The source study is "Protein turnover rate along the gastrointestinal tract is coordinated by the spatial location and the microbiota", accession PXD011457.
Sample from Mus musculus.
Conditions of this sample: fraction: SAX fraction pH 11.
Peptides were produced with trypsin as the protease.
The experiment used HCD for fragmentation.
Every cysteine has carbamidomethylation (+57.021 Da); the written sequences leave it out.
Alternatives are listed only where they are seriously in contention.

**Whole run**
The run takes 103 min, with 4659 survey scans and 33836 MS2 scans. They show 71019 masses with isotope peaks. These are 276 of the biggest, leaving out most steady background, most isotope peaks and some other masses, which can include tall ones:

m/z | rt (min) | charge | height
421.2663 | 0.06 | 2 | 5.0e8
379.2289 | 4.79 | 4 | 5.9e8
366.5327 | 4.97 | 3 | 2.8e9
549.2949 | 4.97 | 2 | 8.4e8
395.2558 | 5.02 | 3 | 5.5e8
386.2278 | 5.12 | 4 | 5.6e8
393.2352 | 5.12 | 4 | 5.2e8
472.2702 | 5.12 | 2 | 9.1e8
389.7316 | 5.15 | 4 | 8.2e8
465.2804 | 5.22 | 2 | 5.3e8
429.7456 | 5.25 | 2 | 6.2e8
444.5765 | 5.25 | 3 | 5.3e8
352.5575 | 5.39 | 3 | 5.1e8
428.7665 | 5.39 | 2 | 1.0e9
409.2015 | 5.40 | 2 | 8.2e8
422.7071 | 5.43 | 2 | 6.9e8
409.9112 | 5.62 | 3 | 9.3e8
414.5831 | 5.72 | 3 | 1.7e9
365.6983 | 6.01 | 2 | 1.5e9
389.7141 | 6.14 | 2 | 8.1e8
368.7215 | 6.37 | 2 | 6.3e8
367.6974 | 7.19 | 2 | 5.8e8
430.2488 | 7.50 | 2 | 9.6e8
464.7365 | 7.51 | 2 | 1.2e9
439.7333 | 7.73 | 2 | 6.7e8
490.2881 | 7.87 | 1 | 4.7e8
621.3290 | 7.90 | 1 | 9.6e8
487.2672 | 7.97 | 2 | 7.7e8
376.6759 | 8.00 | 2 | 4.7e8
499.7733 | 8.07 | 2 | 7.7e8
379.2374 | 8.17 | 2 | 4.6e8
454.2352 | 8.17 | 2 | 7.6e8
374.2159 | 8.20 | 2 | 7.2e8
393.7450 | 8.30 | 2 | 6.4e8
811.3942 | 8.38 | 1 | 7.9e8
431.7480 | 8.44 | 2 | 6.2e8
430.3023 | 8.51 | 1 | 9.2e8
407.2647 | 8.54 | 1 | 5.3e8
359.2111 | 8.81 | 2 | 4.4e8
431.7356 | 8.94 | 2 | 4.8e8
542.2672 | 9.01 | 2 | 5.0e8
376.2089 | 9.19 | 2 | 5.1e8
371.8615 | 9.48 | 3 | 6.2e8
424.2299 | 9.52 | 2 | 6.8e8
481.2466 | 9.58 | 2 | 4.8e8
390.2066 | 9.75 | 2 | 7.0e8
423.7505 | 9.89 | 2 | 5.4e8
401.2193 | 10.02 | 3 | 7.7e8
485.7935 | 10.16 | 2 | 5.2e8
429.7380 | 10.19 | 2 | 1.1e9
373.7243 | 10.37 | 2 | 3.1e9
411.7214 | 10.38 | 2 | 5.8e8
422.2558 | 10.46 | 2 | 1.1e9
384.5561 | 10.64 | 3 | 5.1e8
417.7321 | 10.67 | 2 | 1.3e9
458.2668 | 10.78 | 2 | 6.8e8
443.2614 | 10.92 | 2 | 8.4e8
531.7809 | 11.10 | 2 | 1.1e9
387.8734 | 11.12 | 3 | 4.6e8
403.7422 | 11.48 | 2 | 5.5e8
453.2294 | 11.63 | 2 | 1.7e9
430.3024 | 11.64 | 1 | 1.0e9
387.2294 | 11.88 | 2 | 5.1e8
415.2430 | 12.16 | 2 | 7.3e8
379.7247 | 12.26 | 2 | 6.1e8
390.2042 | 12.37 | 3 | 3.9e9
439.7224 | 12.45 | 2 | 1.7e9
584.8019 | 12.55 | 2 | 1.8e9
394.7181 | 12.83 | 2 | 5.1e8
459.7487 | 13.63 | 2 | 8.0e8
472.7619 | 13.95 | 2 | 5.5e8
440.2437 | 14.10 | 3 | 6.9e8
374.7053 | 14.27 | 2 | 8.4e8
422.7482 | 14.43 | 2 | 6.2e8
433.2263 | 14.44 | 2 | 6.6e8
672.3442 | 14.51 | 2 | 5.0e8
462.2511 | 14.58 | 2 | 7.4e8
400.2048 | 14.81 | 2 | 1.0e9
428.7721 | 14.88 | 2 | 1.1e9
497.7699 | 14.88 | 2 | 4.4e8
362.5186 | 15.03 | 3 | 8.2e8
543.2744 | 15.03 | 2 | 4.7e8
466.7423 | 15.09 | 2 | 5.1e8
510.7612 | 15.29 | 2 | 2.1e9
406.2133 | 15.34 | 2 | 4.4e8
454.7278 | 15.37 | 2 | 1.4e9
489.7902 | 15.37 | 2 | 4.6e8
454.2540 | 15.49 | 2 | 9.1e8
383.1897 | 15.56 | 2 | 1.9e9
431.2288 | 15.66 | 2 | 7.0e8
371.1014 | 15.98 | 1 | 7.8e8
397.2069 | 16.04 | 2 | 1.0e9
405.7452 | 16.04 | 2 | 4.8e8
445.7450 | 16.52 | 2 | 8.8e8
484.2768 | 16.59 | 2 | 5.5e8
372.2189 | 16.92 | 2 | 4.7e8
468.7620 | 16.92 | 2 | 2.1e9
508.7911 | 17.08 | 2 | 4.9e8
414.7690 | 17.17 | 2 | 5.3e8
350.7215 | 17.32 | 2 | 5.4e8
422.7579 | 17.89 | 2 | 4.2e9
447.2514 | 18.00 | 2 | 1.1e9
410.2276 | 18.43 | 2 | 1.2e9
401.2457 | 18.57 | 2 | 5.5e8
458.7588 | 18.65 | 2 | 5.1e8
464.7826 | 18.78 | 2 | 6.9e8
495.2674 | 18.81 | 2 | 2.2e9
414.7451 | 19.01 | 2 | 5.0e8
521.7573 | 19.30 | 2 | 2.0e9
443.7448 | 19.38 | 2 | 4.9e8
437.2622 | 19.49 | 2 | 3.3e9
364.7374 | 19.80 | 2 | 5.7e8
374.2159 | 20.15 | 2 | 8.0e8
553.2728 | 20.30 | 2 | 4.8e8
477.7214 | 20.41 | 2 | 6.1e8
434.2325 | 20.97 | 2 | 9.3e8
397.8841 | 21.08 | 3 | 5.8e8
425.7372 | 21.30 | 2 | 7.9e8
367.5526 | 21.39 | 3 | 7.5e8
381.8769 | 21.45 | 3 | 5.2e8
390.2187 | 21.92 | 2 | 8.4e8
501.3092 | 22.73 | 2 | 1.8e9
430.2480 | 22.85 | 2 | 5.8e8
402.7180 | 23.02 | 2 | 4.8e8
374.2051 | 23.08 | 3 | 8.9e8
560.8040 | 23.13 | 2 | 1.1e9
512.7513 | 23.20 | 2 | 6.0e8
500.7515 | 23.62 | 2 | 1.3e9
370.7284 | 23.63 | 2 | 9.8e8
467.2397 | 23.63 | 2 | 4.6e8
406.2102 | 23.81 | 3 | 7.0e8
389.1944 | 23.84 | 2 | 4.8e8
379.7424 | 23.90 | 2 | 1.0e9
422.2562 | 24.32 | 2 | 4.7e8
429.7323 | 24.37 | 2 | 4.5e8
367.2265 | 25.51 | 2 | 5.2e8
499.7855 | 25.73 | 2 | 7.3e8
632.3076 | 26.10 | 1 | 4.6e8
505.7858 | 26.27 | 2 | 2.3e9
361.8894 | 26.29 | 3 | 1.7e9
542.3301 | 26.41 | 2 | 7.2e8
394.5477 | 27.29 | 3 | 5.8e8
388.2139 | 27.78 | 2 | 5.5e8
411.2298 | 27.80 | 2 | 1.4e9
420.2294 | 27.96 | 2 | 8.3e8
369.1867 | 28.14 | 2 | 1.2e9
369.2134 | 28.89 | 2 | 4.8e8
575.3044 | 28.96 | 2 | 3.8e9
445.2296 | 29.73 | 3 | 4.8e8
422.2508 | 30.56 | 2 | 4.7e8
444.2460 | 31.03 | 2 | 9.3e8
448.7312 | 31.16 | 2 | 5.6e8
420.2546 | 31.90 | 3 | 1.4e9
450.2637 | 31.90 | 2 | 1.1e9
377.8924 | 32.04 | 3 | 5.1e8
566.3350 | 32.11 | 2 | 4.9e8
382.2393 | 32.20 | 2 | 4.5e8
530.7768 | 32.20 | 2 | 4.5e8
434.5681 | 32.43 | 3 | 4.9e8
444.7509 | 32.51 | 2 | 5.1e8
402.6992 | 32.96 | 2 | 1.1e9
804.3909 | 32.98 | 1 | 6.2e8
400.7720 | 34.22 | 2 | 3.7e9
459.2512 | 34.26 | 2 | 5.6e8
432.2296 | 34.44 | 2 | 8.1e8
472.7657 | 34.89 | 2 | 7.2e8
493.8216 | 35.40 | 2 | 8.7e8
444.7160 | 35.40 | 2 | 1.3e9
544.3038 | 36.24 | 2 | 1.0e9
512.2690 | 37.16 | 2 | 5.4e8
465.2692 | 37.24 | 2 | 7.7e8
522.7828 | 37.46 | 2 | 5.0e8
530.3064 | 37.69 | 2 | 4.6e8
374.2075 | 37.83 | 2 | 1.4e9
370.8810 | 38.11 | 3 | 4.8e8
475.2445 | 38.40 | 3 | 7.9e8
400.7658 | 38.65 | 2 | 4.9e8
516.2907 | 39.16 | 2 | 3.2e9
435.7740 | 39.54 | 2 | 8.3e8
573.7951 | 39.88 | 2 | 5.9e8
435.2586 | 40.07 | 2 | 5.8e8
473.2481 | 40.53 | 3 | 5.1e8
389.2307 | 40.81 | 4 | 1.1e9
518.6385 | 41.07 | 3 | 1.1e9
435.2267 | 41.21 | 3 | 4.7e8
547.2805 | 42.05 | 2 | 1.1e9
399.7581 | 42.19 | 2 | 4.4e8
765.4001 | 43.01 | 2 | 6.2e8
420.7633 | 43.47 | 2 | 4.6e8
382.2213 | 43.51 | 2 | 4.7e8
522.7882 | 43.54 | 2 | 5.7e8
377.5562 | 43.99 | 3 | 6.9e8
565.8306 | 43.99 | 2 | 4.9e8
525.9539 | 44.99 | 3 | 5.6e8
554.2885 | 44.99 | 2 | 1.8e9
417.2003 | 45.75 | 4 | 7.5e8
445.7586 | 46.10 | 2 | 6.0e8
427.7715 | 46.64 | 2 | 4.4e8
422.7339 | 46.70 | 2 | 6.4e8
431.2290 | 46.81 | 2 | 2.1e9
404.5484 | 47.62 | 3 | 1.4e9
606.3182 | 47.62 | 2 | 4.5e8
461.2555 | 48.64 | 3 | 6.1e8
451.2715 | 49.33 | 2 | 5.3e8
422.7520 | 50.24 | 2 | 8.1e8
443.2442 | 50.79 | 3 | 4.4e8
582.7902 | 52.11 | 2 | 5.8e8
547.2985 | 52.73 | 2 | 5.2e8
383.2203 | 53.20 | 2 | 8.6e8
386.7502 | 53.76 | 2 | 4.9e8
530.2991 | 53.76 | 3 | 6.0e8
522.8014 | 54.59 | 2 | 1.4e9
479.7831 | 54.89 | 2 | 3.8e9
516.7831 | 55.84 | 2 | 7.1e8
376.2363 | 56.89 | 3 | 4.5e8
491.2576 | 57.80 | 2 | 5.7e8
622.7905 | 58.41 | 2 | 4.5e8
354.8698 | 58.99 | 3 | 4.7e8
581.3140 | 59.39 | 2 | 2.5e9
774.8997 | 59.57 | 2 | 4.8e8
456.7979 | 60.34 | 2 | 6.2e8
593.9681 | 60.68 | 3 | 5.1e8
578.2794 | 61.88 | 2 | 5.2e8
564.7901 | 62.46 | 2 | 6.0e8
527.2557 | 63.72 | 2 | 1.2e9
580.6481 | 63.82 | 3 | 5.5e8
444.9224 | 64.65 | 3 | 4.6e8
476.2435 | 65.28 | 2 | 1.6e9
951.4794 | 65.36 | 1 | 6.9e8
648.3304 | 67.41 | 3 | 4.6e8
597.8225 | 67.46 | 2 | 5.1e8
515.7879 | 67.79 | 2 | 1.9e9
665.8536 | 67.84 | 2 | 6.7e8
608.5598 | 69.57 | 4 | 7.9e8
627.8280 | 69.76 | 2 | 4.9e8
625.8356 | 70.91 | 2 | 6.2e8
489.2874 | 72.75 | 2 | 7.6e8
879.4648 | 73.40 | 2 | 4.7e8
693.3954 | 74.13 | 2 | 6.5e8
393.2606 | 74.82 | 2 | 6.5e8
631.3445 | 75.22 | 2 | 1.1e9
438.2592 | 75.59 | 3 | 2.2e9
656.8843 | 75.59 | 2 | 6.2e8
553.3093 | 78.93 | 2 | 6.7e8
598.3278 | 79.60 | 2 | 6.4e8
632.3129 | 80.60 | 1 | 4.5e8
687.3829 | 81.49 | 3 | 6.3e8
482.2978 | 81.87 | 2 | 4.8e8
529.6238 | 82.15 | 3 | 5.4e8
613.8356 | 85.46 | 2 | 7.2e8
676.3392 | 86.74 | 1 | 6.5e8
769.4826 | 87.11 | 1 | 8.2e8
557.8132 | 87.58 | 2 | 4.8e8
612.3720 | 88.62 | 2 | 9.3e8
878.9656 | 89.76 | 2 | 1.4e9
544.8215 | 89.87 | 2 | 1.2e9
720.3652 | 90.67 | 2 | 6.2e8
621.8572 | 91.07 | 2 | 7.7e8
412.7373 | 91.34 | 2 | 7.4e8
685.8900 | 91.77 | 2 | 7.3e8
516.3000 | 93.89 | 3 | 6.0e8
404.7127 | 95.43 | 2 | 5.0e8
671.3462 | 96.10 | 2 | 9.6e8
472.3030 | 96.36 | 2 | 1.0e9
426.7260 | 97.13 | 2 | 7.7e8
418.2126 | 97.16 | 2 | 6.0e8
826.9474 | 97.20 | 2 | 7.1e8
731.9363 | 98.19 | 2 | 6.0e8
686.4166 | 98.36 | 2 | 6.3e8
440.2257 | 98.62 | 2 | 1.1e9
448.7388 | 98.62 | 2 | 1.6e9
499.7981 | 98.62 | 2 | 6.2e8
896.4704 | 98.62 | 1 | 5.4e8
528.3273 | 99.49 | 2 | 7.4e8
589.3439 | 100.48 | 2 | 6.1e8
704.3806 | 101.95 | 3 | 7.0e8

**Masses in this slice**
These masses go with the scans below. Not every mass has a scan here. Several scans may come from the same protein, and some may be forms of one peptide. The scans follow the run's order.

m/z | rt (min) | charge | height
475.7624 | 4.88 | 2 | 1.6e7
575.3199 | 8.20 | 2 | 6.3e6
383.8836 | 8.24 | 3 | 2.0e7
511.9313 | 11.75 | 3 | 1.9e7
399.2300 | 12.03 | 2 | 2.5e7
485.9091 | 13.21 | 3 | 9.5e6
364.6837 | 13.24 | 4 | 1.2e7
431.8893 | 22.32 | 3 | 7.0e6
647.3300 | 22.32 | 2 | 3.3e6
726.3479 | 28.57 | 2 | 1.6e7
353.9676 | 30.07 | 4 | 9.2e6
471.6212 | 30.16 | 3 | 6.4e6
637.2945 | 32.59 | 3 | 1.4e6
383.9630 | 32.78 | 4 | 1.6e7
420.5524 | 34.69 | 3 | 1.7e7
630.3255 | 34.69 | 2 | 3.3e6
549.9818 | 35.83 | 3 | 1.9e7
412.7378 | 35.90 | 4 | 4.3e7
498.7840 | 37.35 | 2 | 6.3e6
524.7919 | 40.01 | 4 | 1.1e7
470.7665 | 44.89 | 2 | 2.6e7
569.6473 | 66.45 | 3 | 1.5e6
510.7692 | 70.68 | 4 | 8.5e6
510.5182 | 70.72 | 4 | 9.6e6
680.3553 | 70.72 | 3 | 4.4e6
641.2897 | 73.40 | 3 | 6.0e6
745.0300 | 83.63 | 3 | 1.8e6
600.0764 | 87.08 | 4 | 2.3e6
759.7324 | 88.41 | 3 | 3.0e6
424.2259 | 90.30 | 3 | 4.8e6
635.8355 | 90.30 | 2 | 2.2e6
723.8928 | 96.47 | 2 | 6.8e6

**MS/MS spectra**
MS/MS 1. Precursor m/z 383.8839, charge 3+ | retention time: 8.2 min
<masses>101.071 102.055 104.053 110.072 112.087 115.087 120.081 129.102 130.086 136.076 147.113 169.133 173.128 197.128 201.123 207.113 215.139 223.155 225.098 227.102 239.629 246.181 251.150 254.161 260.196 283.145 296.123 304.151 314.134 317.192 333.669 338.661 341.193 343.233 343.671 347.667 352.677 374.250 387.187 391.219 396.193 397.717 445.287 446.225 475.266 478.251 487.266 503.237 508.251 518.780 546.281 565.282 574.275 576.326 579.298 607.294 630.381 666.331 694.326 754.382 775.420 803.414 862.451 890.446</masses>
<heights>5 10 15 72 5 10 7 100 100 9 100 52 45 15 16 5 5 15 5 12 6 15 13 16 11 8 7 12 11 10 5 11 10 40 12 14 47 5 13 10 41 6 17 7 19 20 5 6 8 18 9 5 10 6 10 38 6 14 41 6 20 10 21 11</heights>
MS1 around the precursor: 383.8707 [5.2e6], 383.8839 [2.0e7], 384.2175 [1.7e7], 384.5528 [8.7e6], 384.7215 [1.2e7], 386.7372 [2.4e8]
Fragment ions: [(102.055, "immonium E"), (110.072, "immonium H"), (112.087, "immonium R-NH3"), (129.102, "y1-H2O"), (130.086, "y1-NH3"), (147.113, "y1"), (173.128, "a2"), (201.123, "b2"), (246.181, "y2"), (296.123, "internal SEP-H2O"), (314.134, "internal SEP"), (341.193, "internal SPR"), (343.233, "y3"), (391.219, "internal PRH"), (475.266, "y8 2+"), (478.251, "internal SPRH"), (518.780, "y9 2+"), (607.294, "internal PRHSE")]
Candidates, best first:
1. ISPRHSEPVK: 98%

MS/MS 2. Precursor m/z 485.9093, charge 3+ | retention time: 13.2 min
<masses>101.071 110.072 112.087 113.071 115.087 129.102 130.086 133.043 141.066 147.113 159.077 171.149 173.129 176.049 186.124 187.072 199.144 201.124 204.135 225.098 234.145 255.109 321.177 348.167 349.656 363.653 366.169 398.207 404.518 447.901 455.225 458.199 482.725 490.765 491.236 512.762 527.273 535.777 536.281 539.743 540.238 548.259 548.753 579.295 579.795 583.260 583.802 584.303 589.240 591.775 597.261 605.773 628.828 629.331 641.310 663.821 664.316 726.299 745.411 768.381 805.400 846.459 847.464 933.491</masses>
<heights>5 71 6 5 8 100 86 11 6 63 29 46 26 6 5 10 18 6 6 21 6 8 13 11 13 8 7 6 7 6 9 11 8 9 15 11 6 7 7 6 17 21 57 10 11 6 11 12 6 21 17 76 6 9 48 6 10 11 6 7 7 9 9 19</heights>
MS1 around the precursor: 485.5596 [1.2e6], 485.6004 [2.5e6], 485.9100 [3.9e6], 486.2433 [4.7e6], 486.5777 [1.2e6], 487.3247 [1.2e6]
Fragment ions: [(110.072, "immonium H"), (112.087, "immonium R-NH3"), (129.102, "y1-H2O"), (130.086, "y1-NH3"), (147.113, "y1"), (159.077, "a2"), (187.072, "b2"), (363.653, "b6 2+"), (458.199, "b4"), (482.725, "b8-NH3 2+"), (491.236, "b8 2+"), (539.743, "b9-H2O 2+"), (540.238, "b9-NH3 2+"), (548.753, "b9 2+"), (589.240, "b5"), (597.261, "b10-NH3 2+"), (605.773, "b10 2+"), (726.299, "b6")]
Candidates, best first:
1. DADRMHVRDNVK: 99%

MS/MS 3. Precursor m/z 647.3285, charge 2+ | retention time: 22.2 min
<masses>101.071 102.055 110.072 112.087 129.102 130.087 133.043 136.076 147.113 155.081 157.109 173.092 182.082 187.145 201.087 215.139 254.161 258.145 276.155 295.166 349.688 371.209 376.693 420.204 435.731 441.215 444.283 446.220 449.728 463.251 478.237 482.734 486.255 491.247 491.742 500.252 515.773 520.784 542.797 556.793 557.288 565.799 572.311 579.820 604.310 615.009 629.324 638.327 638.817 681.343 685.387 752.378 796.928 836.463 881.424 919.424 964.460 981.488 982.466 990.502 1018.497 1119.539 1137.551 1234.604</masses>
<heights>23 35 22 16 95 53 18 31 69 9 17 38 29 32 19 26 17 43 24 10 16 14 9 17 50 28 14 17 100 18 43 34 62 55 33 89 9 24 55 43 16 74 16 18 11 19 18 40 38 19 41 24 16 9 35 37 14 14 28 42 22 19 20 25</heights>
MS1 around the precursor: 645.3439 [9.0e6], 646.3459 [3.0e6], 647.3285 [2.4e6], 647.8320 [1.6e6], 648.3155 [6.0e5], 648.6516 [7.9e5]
Fragment ions: [(101.071, "immonium Q"), (102.055, "immonium E"), (112.087, "immonium R-NH3"), (129.102, "y1-H2O"), (130.087, "y1-NH3"), (147.113, "y1"), (173.092, "a2"), (201.087, "b2"), (258.145, "y2-H2O"), (276.155, "y2"), (638.817, "precursor-NH3 2+"), (836.463, "y7"), (919.424, "b8"), (990.502, "a9"), (1018.497, "b9")]
Candidates, best first:
1. AEQEARSFVEK: 85%
2. RPRSSNAETLY: 10%
The fragments do not clearly separate these candidates.

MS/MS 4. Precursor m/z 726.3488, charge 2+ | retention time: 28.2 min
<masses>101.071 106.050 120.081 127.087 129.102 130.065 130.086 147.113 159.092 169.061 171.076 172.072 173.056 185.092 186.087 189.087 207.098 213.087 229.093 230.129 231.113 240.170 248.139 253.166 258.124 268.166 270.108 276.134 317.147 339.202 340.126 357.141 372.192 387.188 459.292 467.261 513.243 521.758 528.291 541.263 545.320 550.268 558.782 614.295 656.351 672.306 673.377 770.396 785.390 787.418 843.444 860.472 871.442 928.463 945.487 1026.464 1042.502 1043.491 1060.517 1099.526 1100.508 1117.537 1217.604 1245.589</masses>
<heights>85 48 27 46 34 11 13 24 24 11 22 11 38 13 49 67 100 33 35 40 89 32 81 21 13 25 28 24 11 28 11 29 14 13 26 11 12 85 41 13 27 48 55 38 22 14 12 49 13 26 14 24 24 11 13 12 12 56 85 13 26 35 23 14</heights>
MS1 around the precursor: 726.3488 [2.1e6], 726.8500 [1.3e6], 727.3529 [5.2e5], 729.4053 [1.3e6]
Fragment ions: [(101.071, "a1"), (106.050, "y1"), (120.081, "immonium F"), (173.056, "internal GD"), (186.087, "internal GQ"), (189.087, "y2-H2O"), (207.098, "y2"), (248.139, "a2"), (258.124, "b2-H2O"), (276.134, "b2"), (317.147, "y3-H2O"), (372.192, "b3-NH3"), (521.758, "b9-H2O 2+"), (528.291, "b4-NH3"), (545.320, "b4"), (550.268, "b10-H2O 2+"), (614.295, "b11-H2O 2+"), (656.351, "b5-NH3"), (673.377, "b5"), (770.396, "b6-NH3"), (787.418, "b6"), (871.442, "b7-NH3"), (928.463, "b8-NH3"), (945.487, "b8"), (1042.502, "b9-H2O"), (1043.491, "b9-NH3"), (1060.517, "b9"), (1099.526, "b10-H2O"), (1100.508, "b10-NH3"), (1117.537, "b10"), (1217.604, "a11"), (1245.589, "b11")]
Candidates, best first:
1. QFLRQNTGDGQTS: 99%

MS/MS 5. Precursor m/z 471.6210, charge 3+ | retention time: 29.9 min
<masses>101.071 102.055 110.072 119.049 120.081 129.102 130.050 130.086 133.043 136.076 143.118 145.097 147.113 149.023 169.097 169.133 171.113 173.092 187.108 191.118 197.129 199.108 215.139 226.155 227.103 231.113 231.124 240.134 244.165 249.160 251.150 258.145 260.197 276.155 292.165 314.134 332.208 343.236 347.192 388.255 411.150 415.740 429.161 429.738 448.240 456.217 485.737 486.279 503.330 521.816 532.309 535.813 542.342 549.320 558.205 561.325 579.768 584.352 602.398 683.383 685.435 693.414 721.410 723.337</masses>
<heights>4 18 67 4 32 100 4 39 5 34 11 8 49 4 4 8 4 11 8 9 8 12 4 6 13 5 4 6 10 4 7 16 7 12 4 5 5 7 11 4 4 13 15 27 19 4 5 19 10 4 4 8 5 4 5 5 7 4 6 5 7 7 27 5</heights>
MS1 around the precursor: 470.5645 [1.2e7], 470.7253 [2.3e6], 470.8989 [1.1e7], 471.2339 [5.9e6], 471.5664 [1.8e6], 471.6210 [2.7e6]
Fragment ions: [(110.072, "immonium H"), (129.102, "y1-H2O"), (130.086, "y1-NH3"), (147.113, "y1"), (343.236, "y3"), (429.738, "b8 2+"), (486.279, "b9 2+"), (535.813, "b10 2+"), (584.352, "b6"), (693.414, "a7"), (721.410, "b7")]
Candidates, best first:
1. VLRSAGHHLVPVK: 99%

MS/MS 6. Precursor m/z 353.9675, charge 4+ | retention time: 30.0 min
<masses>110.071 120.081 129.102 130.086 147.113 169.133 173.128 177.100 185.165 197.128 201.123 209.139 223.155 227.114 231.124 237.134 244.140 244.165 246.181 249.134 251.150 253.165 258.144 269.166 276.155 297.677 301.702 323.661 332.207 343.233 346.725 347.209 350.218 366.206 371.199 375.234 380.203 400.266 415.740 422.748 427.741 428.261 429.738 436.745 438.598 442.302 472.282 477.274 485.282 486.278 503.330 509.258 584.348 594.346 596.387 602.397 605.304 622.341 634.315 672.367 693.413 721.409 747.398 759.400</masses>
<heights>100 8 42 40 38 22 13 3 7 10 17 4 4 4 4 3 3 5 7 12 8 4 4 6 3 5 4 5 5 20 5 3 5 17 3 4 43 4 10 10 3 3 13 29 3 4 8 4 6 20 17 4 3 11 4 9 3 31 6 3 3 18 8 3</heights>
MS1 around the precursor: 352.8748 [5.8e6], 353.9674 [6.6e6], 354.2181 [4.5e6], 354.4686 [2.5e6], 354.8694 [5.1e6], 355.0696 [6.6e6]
The same neutral mass as scan 5, in a different charge state and at about the same time. The peaks in common include scan 5's b6, b7, b8 2+, b9 2+, y1 and y3.
Fragment ions: [(110.071, "immonium H"), (129.102, "y1-H2O"), (130.086, "y1-NH3"), (147.113, "y1"), (185.165, "a2"), (246.181, "y2"), (343.233, "y3"), (346.725, "y6 2+"), (350.218, "internal HLV"), (428.261, "internal LRSA"), (429.738, "b8 2+"), (438.598, "y12 3+"), (442.302, "y4"), (477.274, "b9-H2O 2+"), (486.278, "b9 2+"), (584.348, "b6"), (693.413, "a7"), (721.409, "b7")]
Candidates, best first:
1. VLRSAGHHLVPVK: 99%

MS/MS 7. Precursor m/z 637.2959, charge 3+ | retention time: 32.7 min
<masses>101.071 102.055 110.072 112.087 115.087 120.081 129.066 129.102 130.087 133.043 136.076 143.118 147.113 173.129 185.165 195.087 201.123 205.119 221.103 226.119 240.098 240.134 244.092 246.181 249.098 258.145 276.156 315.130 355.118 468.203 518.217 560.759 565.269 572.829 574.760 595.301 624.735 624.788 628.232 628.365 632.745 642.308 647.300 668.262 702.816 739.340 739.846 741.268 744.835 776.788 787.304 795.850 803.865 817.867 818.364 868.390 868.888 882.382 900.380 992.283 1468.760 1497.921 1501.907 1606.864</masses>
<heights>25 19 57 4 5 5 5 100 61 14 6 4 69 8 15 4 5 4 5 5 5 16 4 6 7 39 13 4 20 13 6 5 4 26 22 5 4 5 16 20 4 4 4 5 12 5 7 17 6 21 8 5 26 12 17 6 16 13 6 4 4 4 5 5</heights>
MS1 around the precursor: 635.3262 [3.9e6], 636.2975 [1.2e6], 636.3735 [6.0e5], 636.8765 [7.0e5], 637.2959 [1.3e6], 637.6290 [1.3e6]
Fragment ions: [(101.071, "immonium Q"), (102.055, "immonium E"), (112.087, "immonium R-NH3"), (129.102, "y1-H2O"), (130.087, "y1-NH3"), (133.043, "immonium C(cam)"), (147.113, "y1"), (258.145, "y2-H2O"), (276.156, "y2"), (518.217, "b7 2+"), (574.760, "b8 2+"), (702.816, "b10 2+"), (744.835, "b11-NH3 2+"), (817.867, "b12 2+"), (818.364, "b12 2+ iso1"), (868.390, "y13-H2O 2+"), (882.382, "b13 2+")]
Candidates, best first:
1. RCCCLREIQQTEEK: 85%

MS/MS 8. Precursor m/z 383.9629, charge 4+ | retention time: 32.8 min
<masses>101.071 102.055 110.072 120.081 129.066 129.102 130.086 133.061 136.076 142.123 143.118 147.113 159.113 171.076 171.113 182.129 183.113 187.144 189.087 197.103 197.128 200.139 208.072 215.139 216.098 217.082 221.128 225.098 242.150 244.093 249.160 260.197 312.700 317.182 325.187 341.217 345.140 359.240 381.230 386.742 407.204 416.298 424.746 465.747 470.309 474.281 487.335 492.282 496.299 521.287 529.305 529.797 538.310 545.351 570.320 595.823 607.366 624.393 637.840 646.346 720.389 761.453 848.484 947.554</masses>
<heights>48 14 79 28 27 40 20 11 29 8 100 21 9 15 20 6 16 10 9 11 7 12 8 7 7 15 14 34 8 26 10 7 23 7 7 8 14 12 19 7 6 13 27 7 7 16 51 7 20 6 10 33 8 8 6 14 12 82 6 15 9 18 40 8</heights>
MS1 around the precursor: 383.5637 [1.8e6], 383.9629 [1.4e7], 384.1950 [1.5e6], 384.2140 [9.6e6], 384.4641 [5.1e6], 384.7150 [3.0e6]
Fragment ions: [(101.071, "a2"), (110.072, "immonium H"), (129.066, "b2"), (129.102, "y1-H2O"), (130.086, "y1-NH3"), (143.118, "internal GL-CO"), (147.113, "y1"), (171.113, "internal GL"), (187.144, "internal LT-CO"), (189.087, "internal TD-CO"), (197.103, "internal SH-CO"), (197.128, "internal LT-H2O"), (200.139, "y3-NH3 2+"), (215.139, "internal LT"), (216.098, "internal DQ-CO"), (217.082, "internal TD"), (225.098, "internal SH"), (242.150, "b3"), (244.093, "internal DQ"), (260.197, "y2"), (312.700, "y5 2+"), (325.187, "b4-H2O"), (345.140, "internal TDQ"), (381.230, "y6 2+"), (416.298, "y3"), (424.746, "y7 2+"), (470.309, "y4-NH3"), (474.281, "y8 2+"), (487.335, "y4"), (529.305, "y9-H2O 2+"), (529.797, "y9-NH3 2+"), (538.310, "y9 2+"), (595.823, "y10 2+"), (607.366, "y5-NH3"), (624.393, "y5"), (646.346, "y11 2+"), (761.453, "y6"), (848.484, "y7"), (947.554, "y8")]
Candidates, best first:
1. AGLTDQVSHHARLK: 99%

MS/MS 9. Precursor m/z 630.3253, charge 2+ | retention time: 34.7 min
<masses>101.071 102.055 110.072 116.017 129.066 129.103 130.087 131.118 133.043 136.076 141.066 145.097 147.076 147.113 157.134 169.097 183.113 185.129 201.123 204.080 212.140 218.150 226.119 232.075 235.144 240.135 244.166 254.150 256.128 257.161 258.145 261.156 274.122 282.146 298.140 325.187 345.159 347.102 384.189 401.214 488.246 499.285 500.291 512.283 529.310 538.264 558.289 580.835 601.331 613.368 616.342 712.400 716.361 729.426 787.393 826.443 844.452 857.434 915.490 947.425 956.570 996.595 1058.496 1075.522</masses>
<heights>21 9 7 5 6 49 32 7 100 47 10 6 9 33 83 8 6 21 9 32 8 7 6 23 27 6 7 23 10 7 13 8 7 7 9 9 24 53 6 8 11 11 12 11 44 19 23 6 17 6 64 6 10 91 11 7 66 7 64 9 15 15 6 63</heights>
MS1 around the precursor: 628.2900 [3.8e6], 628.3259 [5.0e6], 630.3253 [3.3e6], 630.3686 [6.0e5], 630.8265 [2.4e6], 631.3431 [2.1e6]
Fragment ions: [(102.055, "immonium E"), (129.103, "y1-H2O"), (130.087, "y1-NH3"), (133.043, "immonium C(cam)"), (147.113, "y1"), (157.134, "a2"), (183.113, "internal LS-H2O"), (185.129, "b2"), (201.123, "internal LS"), (204.080, "internal CA-CO"), (232.075, "internal CA"), (258.145, "y2-H2O"), (274.122, "internal LC"), (345.159, "b3"), (347.102, "internal CAD"), (512.283, "y4-NH3"), (529.310, "y4"), (538.264, "y9 2+"), (616.342, "y5"), (712.400, "y6-NH3"), (729.426, "y6"), (826.443, "y7-H2O"), (844.452, "y7"), (915.490, "y8"), (1058.496, "y9-NH3"), (1075.522, "y9")]
Candidates, best first:
1. ALCADLSPREK: 99%

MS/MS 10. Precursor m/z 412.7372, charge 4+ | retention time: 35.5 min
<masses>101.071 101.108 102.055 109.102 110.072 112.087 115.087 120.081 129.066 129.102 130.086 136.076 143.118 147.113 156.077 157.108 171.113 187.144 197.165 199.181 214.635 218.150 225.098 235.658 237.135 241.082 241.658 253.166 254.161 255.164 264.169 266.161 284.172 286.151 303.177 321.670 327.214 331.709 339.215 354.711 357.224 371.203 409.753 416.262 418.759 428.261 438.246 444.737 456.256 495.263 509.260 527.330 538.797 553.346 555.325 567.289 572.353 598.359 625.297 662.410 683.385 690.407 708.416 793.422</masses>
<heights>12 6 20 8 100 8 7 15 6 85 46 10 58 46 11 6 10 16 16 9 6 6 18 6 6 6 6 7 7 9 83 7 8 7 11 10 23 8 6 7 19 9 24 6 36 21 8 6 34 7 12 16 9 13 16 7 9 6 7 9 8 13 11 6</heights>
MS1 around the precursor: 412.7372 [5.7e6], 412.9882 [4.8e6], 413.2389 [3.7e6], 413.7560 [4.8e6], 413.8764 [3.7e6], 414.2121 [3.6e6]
Fragment ions: [(101.071, "immonium Q"), (101.108, "immonium K"), (102.055, "immonium E"), (110.072, "immonium H"), (112.087, "immonium R-NH3"), (129.102, "y1-H2O"), (130.086, "y1-NH3"), (143.118, "a2"), (147.113, "y1"), (171.113, "b2"), (225.098, "internal SH"), (254.161, "internal PR"), (266.161, "y2-H2O"), (284.172, "y2"), (286.151, "internal RE"), (327.214, "b3"), (371.203, "y3"), (409.753, "y7-H2O 2+"), (418.759, "y7 2+"), (428.261, "a4"), (438.246, "b4-H2O"), (456.256, "b4"), (527.330, "a5"), (538.797, "y9-NH3 2+"), (553.346, "internal PRLVS"), (555.325, "b5"), (683.385, "b6"), (690.407, "internal PRLVSH")]
Candidates, best first:
1. GLREVQEPRLVSHK: 99%

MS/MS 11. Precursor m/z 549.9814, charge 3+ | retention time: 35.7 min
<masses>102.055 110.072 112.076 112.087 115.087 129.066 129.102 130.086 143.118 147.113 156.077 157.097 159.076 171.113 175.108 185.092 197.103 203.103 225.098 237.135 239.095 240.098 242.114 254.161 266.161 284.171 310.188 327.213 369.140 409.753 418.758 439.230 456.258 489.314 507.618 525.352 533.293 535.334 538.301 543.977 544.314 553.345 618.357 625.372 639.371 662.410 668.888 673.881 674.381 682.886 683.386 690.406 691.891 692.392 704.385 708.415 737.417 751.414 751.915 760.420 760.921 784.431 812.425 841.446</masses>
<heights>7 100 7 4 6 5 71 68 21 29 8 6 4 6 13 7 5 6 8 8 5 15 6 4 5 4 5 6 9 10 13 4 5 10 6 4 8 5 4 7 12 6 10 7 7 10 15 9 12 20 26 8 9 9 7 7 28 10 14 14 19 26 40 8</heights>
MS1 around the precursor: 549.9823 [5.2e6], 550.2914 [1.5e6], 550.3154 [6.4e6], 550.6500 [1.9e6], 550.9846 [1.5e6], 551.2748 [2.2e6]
The same neutral mass as scan 10, at another charge and at about the same time. The peaks in common include scan 10's b2, b3, b4, b6, y1, y2 and y7 2+.
Fragment ions: [(102.055, "immonium E"), (110.072, "immonium H"), (112.087, "immonium R-NH3"), (129.102, "y1-H2O"), (130.086, "y1-NH3"), (143.118, "a2"), (147.113, "y1"), (171.113, "b2"), (197.103, "internal SH-CO"), (225.098, "internal SH"), (254.161, "internal PR"), (266.161, "y2-H2O"), (284.171, "y2"), (310.188, "b3-NH3"), (327.213, "b3"), (409.753, "y7-H2O 2+"), (418.758, "y7 2+"), (439.230, "b4-NH3"), (456.258, "b4"), (533.293, "b9 2+"), (538.301, "b5-NH3"), (543.977, "precursor-H2O 3+"), (544.314, "precursor-H2O 3+ iso1"), (553.345, "internal PRLVS"), (639.371, "b11 2+"), (673.881, "b12-H2O 2+"), (674.381, "b12-H2O 2+ iso1"), (682.886, "b12 2+"), (683.386, "b6"), (690.406, "internal PRLVSH"), (751.414, "b13 2+"), (751.915, "b13 2+ iso1"), (784.431, "a7"), (812.425, "b7")]
Candidates, best first:
1. GLREVQEPRLVSHK: 99%

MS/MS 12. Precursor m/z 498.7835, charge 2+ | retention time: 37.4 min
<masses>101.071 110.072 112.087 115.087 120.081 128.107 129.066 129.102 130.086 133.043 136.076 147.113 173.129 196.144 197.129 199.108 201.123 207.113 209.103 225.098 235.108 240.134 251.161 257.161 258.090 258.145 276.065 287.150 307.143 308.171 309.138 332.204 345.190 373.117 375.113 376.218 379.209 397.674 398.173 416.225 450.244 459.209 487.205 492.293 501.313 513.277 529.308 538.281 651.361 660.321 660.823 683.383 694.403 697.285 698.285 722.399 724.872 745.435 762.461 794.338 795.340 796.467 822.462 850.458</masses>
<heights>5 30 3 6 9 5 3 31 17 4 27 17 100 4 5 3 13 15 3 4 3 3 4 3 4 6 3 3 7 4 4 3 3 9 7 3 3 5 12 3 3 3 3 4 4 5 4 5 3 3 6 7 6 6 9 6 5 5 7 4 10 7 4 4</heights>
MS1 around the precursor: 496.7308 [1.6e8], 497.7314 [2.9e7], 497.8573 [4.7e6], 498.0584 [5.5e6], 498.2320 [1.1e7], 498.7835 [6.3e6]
Fragment ions: [(101.071, "immonium Q"), (112.087, "immonium R-NH3"), (120.081, "immonium F"), (129.102, "y1-H2O"), (130.086, "y1-NH3"), (136.076, "immonium Y"), (147.113, "y1"), (207.113, "a2"), (235.108, "b2"), (257.161, "y2-H2O"), (258.145, "y2-NH3"), (538.281, "b4"), (651.361, "b5"), (694.403, "a6"), (722.399, "b6"), (745.435, "y6-NH3"), (762.461, "y6"), (822.462, "a7"), (850.458, "b7")]
Candidates, best first:
1. AYFRLAQK: 99%

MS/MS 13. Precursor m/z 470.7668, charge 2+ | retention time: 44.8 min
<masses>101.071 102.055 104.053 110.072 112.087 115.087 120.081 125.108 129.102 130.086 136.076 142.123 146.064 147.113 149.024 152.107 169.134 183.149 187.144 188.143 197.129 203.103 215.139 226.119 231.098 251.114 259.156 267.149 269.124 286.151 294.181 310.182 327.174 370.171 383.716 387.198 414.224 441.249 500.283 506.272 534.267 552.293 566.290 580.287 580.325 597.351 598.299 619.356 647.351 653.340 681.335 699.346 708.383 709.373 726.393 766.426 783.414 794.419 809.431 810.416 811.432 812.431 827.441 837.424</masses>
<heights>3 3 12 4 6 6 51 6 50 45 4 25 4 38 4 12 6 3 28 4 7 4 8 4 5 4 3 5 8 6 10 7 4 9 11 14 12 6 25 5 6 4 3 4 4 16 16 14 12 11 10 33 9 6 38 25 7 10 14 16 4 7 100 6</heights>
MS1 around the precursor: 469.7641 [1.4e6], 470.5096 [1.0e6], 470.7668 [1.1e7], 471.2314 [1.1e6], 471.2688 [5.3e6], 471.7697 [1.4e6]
Fragment ions: [(102.055, "immonium E"), (112.087, "immonium R-NH3"), (120.081, "immonium F"), (129.102, "y1-H2O"), (130.086, "y1-NH3"), (147.113, "y1"), (187.144, "a2"), (197.129, "b2-H2O"), (203.103, "internal TE-CO"), (215.139, "b2"), (231.098, "internal TE"), (286.151, "internal ER"), (294.181, "y2"), (387.198, "internal TER"), (414.224, "y6 2+"), (441.249, "y3"), (500.283, "b4"), (534.267, "internal TERF"), (580.287, "internal ERFF"), (580.325, "y4-NH3"), (597.351, "y4"), (619.356, "a5"), (647.351, "b5"), (708.383, "y5-H2O"), (709.373, "y5-NH3"), (726.393, "y5"), (766.426, "a6"), (794.419, "b6"), (809.431, "y6-H2O"), (810.416, "y6-NH3"), (827.441, "y6")]
Candidates, best first:
1. LTERFFK: 99%

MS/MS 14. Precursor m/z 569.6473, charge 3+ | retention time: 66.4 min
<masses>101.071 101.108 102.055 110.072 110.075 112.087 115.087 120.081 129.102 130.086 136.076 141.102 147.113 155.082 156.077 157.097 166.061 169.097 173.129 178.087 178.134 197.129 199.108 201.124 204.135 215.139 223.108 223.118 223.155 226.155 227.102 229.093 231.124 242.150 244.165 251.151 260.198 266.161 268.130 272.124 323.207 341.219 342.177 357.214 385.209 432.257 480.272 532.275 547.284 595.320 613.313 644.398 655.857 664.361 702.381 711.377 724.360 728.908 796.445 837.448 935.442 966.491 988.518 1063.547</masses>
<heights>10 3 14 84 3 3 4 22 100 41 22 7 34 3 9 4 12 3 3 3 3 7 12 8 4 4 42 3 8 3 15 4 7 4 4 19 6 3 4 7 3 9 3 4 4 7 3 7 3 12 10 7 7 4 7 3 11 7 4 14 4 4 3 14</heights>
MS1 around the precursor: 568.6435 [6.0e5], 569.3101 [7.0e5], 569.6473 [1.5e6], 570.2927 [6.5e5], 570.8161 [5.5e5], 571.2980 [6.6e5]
Fragment ions: [(101.108, "a1"), (102.055, "immonium E"), (112.087, "immonium R-NH3"), (129.102, "y1-H2O"), (130.086, "y1-NH3"), (136.076, "immonium Y"), (147.113, "y1"), (266.161, "b5 2+"), (432.257, "y3"), (532.275, "y8 2+"), (595.320, "y4"), (644.398, "b6"), (724.360, "y5"), (837.448, "y6"), (966.491, "y7"), (1063.547, "y8")]
Candidates, best first:
1. KLSTTLPEIEYREK: 99%

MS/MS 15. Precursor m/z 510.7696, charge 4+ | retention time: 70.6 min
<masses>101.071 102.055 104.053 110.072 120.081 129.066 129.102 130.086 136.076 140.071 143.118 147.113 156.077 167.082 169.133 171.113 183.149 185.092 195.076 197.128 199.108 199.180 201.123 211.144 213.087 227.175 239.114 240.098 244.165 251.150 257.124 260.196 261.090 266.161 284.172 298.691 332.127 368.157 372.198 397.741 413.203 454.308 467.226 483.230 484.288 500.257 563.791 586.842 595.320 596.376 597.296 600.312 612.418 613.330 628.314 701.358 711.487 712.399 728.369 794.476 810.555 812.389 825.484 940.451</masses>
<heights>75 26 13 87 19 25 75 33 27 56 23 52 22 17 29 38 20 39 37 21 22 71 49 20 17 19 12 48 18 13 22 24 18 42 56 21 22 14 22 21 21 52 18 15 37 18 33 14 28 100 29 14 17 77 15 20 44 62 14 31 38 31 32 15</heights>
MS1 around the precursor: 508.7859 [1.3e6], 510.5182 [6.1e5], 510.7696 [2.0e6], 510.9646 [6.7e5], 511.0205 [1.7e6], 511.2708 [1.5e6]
Fragment ions: [(101.071, "immonium Q"), (102.055, "a1"), (110.072, "immonium H"), (129.102, "y1-H2O"), (130.086, "y1-NH3"), (147.113, "y1"), (213.087, "b2-H2O"), (266.161, "y2-H2O"), (284.172, "y2"), (372.198, "internal RSQ"), (467.226, "internal ESLH"), (484.288, "y4"), (500.257, "internal RSQQ"), (595.320, "y5-H2O"), (597.296, "b5-H2O"), (613.330, "y5"), (712.399, "y6"), (812.389, "b7-H2O"), (825.484, "y7"), (940.451, "b8-H2O")]
Candidates, best first:
1. ETDIRSQQQQLVESLHK via the M+1 peak: 90%

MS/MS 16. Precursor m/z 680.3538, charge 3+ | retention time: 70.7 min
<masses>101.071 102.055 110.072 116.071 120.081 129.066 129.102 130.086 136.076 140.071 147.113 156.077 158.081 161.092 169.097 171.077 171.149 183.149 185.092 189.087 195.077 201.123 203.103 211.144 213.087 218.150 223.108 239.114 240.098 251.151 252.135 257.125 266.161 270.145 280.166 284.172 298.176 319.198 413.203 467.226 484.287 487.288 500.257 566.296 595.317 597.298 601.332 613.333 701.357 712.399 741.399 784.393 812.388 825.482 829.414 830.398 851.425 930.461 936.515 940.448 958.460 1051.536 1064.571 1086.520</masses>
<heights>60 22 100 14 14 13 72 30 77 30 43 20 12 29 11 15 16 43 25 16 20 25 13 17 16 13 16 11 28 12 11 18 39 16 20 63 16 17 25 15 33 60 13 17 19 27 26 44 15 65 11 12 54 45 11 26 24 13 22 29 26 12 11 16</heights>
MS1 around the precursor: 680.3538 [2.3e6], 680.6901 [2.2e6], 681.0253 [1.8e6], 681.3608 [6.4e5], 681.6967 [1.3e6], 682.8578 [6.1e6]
Fragment ions: [(101.071, "immonium Q"), (102.055, "a1"), (110.072, "immonium H"), (129.102, "y1-H2O"), (130.086, "y1-NH3"), (147.113, "y1"), (201.123, "internal SL"), (203.103, "a2"), (213.087, "b2-H2O"), (251.151, "internal LH"), (257.125, "internal QQ"), (266.161, "y2-H2O"), (284.172, "y2"), (467.226, "internal ESLH"), (484.287, "y4"), (500.257, "internal RSQQ"), (595.317, "y5-H2O"), (597.298, "b5-H2O"), (613.333, "y5"), (712.399, "y6"), (812.388, "b7-H2O"), (825.482, "y7"), (830.398, "b7"), (930.461, "a8"), (936.515, "y8-NH3"), (940.448, "b8-H2O"), (958.460, "b8"), (1064.571, "y9-NH3"), (1086.520, "b9")]
Candidates, best first:
1. ETDIRSQQQQLVESLHK: 99%

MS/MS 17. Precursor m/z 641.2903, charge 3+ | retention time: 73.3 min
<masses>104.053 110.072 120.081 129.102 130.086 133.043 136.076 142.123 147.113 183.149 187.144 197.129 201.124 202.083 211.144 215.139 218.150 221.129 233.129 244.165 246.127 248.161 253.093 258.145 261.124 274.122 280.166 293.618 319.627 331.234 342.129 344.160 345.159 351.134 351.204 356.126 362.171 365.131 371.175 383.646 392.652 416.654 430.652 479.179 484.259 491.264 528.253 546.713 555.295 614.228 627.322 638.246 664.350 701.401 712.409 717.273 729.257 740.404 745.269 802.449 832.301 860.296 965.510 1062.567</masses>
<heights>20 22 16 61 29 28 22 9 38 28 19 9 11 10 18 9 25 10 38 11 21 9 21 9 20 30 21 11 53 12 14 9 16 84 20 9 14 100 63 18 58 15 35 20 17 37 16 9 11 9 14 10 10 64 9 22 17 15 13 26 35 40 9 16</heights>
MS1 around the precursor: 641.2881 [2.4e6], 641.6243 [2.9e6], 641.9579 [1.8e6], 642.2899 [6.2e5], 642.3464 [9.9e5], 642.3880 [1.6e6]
Fragment ions: [(104.053, "immonium M"), (110.072, "immonium H"), (129.102, "y1-H2O"), (130.086, "y1-NH3"), (133.043, "immonium C(cam)"), (136.076, "immonium Y"), (147.113, "y1"), (201.124, "y2-NH3"), (218.150, "y2"), (253.093, "b2"), (331.234, "y3"), (344.160, "internal PYT-H2O"), (345.159, "internal CIA"), (351.204, "y6 2+"), (356.126, "b5-H2O 2+"), (362.171, "internal PYT"), (365.131, "b5 2+"), (371.175, "internal PIC"), (430.652, "b6 2+"), (479.179, "b7 2+"), (484.259, "internal PICI"), (491.264, "y4"), (555.295, "internal PICIA"), (614.228, "internal HRCC"), (701.401, "y6"), (729.257, "b5"), (802.449, "y7"), (832.301, "a6"), (860.296, "b6"), (965.510, "y8"), (1062.567, "y9")]
Candidates, best first:
1. DHRCCMPYTPICIAK: 99%

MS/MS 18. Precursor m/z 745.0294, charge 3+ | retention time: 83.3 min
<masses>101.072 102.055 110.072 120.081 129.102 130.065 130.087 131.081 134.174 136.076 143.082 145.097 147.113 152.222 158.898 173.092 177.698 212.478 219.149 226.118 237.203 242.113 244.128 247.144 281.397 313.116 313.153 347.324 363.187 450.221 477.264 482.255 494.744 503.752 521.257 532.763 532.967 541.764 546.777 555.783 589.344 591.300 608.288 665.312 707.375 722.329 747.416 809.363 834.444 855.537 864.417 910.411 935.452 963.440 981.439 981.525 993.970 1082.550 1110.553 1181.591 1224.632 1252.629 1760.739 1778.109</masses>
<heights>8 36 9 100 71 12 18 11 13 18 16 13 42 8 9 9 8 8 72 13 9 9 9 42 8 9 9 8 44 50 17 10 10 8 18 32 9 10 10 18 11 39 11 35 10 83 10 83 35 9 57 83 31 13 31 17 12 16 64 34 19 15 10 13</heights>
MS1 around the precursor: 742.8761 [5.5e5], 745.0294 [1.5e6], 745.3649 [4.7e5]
Fragment ions: [(102.055, "immonium E"), (120.081, "immonium F"), (129.102, "y1-H2O"), (130.087, "y1-NH3"), (143.082, "internal AA"), (147.113, "y1"), (173.092, "y3-H2O 2+"), (219.149, "a2"), (226.118, "internal AAT-H2O"), (244.128, "internal AAT"), (247.144, "b2"), (363.187, "y3"), (450.221, "y4"), (482.255, "b9-H2O 2+"), (521.257, "y5"), (546.777, "b10-H2O 2+"), (555.783, "b10 2+"), (589.344, "b5"), (591.300, "b11 2+"), (608.288, "y6"), (665.312, "y7"), (722.329, "y8"), (747.416, "b7"), (809.363, "y9"), (834.444, "b8"), (910.411, "y10"), (963.440, "y11-H2O"), (981.439, "y11"), (981.525, "b9"), (993.970, "y21 2+"), (1110.553, "b10"), (1181.591, "b11"), (1224.632, "a12"), (1252.629, "b12")]
Candidates, best first:
1. VFSVRGTSFEAAATSGGSASSEK: 99%

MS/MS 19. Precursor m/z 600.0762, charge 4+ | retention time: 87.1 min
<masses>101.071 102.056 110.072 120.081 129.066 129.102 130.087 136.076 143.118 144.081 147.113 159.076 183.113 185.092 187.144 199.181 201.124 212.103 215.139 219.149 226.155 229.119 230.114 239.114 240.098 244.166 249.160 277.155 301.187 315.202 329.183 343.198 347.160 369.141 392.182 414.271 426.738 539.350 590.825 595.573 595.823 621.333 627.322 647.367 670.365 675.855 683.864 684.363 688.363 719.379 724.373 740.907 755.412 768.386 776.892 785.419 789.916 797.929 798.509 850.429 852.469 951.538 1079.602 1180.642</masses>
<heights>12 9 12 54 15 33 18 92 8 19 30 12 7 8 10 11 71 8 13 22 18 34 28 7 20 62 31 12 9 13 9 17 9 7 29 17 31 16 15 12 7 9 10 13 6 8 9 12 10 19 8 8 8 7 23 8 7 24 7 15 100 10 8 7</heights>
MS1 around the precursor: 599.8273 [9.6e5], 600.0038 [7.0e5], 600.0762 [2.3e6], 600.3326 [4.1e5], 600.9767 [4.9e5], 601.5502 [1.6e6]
Fragment ions: [(101.071, "a1"), (102.056, "immonium E"), (120.081, "immonium F"), (129.102, "y1-H2O"), (130.087, "y1-NH3"), (147.113, "y1"), (226.155, "y2-H2O"), (239.114, "b2-H2O"), (240.098, "b2-NH3"), (244.166, "y2"), (315.202, "y3"), (369.141, "b3-NH3"), (595.573, "precursor-NH3 4+"), (595.823, "precursor-NH3 4+ iso1"), (683.864, "b11-H2O 2+"), (684.363, "b11-NH3 2+"), (688.363, "y7"), (740.907, "b12-NH3 2+"), (768.386, "y8-NH3"), (785.419, "y8")]
Candidates, best first:
1. QQELFRQAIRNINPSTANAPK via the M+1 peak: 90%

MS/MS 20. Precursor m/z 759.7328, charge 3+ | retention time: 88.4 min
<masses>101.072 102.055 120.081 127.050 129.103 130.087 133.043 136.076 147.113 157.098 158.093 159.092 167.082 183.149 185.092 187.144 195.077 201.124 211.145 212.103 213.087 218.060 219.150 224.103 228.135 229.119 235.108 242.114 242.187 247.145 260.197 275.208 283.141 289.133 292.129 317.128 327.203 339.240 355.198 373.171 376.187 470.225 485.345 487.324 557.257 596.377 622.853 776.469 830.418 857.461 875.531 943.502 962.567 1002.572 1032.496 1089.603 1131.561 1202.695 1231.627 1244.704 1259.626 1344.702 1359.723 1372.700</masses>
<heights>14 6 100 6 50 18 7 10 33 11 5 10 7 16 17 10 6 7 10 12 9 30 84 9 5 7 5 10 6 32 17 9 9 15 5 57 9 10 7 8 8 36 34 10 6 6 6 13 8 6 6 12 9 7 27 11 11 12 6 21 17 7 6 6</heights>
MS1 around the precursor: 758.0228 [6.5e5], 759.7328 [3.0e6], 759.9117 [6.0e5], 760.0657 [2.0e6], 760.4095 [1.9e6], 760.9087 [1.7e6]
Fragment ions: [(101.072, "immonium Q"), (102.055, "immonium E"), (120.081, "immonium F"), (129.103, "y1-H2O"), (130.087, "y1-NH3"), (136.076, "immonium Y"), (147.113, "y1"), (157.098, "internal SP-CO"), (167.082, "internal SP-H2O"), (183.149, "internal PL-CO"), (185.092, "internal SP"), (201.124, "internal VE-CO"), (211.145, "internal PL"), (212.103, "internal PN"), (213.087, "internal DP"), (219.150, "a2"), (224.103, "internal PSG-H2O"), (229.119, "internal VE"), (242.114, "internal PSG"), (242.187, "internal LK"), (247.145, "b2"), (275.208, "y2"), (283.141, "internal PNA"), (292.129, "internal YQ"), (339.240, "internal PLK"), (355.198, "internal PSGL"), (373.171, "internal TSPS"), (376.187, "b3"), (470.225, "internal PSGLD"), (485.345, "y4"), (596.377, "y5-NH3"), (622.853, "y11 2+"), (776.469, "y6"), (857.461, "y16 2+"), (875.531, "y7"), (962.567, "y8"), (1244.704, "y11"), (1359.723, "y12")]
Candidates, best first:
1. FVETSPSGLDPNASVYQPLKK: 99%
Probably mixed in: CGVISPRFDVQLK, charge 2, m/z 759.91; its peaks: b2 218.060, y2 260.197, b3 317.128, y4 487.324, y8 1002.572, b9 1032.496, y9 1089.603, b10 1131.561, y10 1202.695, b11 1259.626, b12 1372.700

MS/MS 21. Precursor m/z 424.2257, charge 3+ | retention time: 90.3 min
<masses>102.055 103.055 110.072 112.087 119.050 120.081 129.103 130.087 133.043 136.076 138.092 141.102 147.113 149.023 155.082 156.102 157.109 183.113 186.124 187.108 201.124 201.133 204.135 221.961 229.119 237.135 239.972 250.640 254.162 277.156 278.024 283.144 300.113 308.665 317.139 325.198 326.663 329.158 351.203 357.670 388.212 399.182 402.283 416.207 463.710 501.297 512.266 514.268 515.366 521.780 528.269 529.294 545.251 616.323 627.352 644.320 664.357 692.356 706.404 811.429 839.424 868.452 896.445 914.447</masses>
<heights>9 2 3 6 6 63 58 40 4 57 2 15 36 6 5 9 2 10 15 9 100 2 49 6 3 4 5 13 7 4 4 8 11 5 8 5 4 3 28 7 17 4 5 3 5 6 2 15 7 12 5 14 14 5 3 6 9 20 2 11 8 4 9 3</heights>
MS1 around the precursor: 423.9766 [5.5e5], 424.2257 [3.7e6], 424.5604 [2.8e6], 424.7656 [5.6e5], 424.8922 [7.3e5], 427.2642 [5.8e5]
Fragment ions: [(112.087, "immonium R-NH3"), (120.081, "immonium F"), (129.103, "y1-H2O"), (130.087, "y1-NH3"), (133.043, "immonium C(cam)"), (136.076, "immonium Y"), (147.113, "y1"), (186.124, "y2-H2O"), (187.108, "y2-NH3"), (201.124, "a2"), (204.135, "y2"), (229.119, "b2"), (277.156, "internal LY"), (317.139, "internal CR"), (351.203, "y3"), (416.207, "internal CRV"), (514.268, "y4"), (521.780, "y8 2+"), (529.294, "internal LCRV"), (545.251, "b4"), (616.323, "a5"), (627.352, "y5"), (644.320, "b5")]
Candidates, best first:
1. DLCRVLYFGK: 99%

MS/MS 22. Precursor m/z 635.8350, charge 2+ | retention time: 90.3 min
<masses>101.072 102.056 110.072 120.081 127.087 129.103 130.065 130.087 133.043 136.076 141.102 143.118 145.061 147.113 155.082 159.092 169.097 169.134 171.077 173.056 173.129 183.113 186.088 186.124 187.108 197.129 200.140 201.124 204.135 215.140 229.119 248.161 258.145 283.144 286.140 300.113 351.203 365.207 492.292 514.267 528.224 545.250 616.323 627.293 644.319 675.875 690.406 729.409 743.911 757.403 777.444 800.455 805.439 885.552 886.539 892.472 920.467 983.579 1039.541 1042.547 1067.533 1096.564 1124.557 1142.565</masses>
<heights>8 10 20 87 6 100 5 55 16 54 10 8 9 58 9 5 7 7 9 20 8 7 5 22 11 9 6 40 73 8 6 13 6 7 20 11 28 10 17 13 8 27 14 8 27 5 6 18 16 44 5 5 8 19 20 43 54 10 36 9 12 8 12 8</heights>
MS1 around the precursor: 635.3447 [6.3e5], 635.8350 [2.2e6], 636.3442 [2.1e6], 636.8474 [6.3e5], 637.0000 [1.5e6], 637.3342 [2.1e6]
Same neutral mass as scan 21, at another charge and at about the same time. Shared peaks include scan 21's b2, b4, b5, y1, y2, y3 and y4.
Fragment ions: [(120.081, "immonium F"), (129.103, "y1-H2O"), (130.087, "y1-NH3"), (133.043, "immonium C(cam)"), (136.076, "immonium Y"), (147.113, "y1"), (186.124, "y2-H2O"), (187.108, "y2-NH3"), (201.124, "a2"), (204.135, "y2"), (229.119, "b2"), (351.203, "y3"), (514.267, "y4"), (528.224, "b4-NH3"), (545.250, "b4"), (616.323, "a5"), (627.293, "b5-NH3"), (644.319, "b5"), (729.409, "a6"), (757.403, "b6"), (892.472, "a7"), (920.467, "b7"), (1039.541, "a8"), (1042.547, "y8"), (1067.533, "b8"), (1096.564, "a9"), (1124.557, "b9")]
Candidates, best first:
1. DLCRVLYFGK: 99%

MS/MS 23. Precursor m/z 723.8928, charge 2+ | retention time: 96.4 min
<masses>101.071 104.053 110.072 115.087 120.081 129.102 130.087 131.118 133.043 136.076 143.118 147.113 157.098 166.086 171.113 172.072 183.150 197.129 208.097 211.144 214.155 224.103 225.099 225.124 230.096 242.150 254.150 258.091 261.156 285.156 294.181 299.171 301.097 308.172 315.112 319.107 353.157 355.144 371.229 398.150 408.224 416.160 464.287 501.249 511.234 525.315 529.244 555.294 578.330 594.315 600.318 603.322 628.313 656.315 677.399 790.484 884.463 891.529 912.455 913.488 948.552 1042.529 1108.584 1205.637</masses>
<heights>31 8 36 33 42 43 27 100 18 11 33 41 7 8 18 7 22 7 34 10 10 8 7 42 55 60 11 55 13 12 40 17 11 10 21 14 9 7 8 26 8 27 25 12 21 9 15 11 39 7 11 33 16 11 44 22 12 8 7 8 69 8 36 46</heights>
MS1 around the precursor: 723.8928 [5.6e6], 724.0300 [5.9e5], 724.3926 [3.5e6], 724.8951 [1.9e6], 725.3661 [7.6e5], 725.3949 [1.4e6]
Fragment ions: [(101.071, "immonium Q"), (120.081, "immonium F"), (129.102, "y1-H2O"), (130.087, "y1-NH3"), (133.043, "immonium C(cam)"), (147.113, "y1"), (214.155, "a2"), (225.124, "b2-NH3"), (242.150, "b2"), (285.156, "internal NGL"), (294.181, "y2"), (301.097, "internal CGT-H2O"), (315.112, "internal PCG"), (319.107, "internal CGT"), (371.229, "internal GTIV"), (416.160, "internal PCGT"), (464.287, "y4"), (529.244, "internal PCGTI"), (578.330, "y5"), (594.315, "y11-H2O 2+"), (603.322, "y11 2+"), (628.313, "internal PCGTIV"), (677.399, "y6"), (790.484, "y7"), (891.529, "y8"), (948.552, "y9"), (1108.584, "y10"), (1205.637, "y11")]
Candidates, best first:
1. IQPCGTIVNGLFK: 99%

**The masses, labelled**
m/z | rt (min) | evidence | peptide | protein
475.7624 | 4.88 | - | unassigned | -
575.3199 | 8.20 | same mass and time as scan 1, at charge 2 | ISPRHSEPVK | Dnajc13
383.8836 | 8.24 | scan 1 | ISPRHSEPVK | Dnajc13
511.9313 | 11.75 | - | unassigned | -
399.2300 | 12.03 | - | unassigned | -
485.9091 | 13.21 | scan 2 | DADRMHVRDNVK | Dnajc13
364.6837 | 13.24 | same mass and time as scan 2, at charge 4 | DADRMHVRDNVK | Dnajc13
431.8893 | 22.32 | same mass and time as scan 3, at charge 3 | AEQEARSFVEK | Maco1
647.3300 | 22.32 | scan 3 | AEQEARSFVEK | Maco1
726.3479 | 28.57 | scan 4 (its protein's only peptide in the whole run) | QFLRQNTGDGQTS | Tvp23b (rests on one peptide)
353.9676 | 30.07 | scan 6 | VLRSAGHHLVPVK | Xpnpep1
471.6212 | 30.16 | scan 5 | VLRSAGHHLVPVK | Xpnpep1
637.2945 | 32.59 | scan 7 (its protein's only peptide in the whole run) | RCCCLREIQQTEEK | Vav1 (rests on one peptide)
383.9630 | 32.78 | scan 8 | AGLTDQVSHHARLK | Atl2
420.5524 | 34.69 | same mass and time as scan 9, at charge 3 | ALCADLSPREK | Xpnpep1
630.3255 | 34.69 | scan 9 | ALCADLSPREK | Xpnpep1
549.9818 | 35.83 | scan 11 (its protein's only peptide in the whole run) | GLREVQEPRLVSHK | Guca2a (rests on one peptide)
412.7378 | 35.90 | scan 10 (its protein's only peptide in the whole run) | GLREVQEPRLVSHK | Guca2a (rests on one peptide)
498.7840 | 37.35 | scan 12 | AYFRLAQK | Dnajc13
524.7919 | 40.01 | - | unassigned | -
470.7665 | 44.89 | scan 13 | LTERFFK | Eif3l
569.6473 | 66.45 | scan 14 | KLSTTLPEIEYREK | Maco1
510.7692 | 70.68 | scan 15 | ETDIRSQQQQLVESLHK via the M+1 peak | Nup54
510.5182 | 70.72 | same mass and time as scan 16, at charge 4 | ETDIRSQQQQLVESLHK | Nup54
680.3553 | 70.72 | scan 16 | ETDIRSQQQQLVESLHK | Nup54
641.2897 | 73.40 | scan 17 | DHRCCMPYTPICIAK | Xpnpep1
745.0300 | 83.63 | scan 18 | VFSVRGTSFEAAATSGGSASSEK | Etfa
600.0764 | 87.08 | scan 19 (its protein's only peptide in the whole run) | QQELFRQAIRNINPSTANAPK via the M+1 peak | Yap1 (rests on one peptide)
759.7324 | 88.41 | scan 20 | FVETSPSGLDPNASVYQPLKK | Maco1
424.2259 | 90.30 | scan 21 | DLCRVLYFGK | Dnajc13
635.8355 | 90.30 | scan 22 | DLCRVLYFGK | Dnajc13
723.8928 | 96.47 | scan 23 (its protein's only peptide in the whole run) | IQPCGTIVNGLFK | Aim2 (rests on one peptide)

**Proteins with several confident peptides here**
- Scans 1, 2, 12, 21 and 22: 4 peptides of DnaJ heat shock protein family (Hsp40) member C13 (Dnajc13, D4AFX7). These scans cover residues 243-252, 674-685, 1328-1335 and 1508-1517 of its 2248 residues.
- Scans 3, 14 and 20: 3 peptides of Macoilin (Maco1, Q7TQE6). These scans cover residues 242-255, 462-472 and 644-664 of its 664 residues.
- Scans 5, 6, 9 and 17: 3 peptides of Xaa-Pro aminopeptidase 1 (Xpnpep1, Q6P1B1). These scans cover residues 135-147, 277-287 and 305-319 of its 623 residues.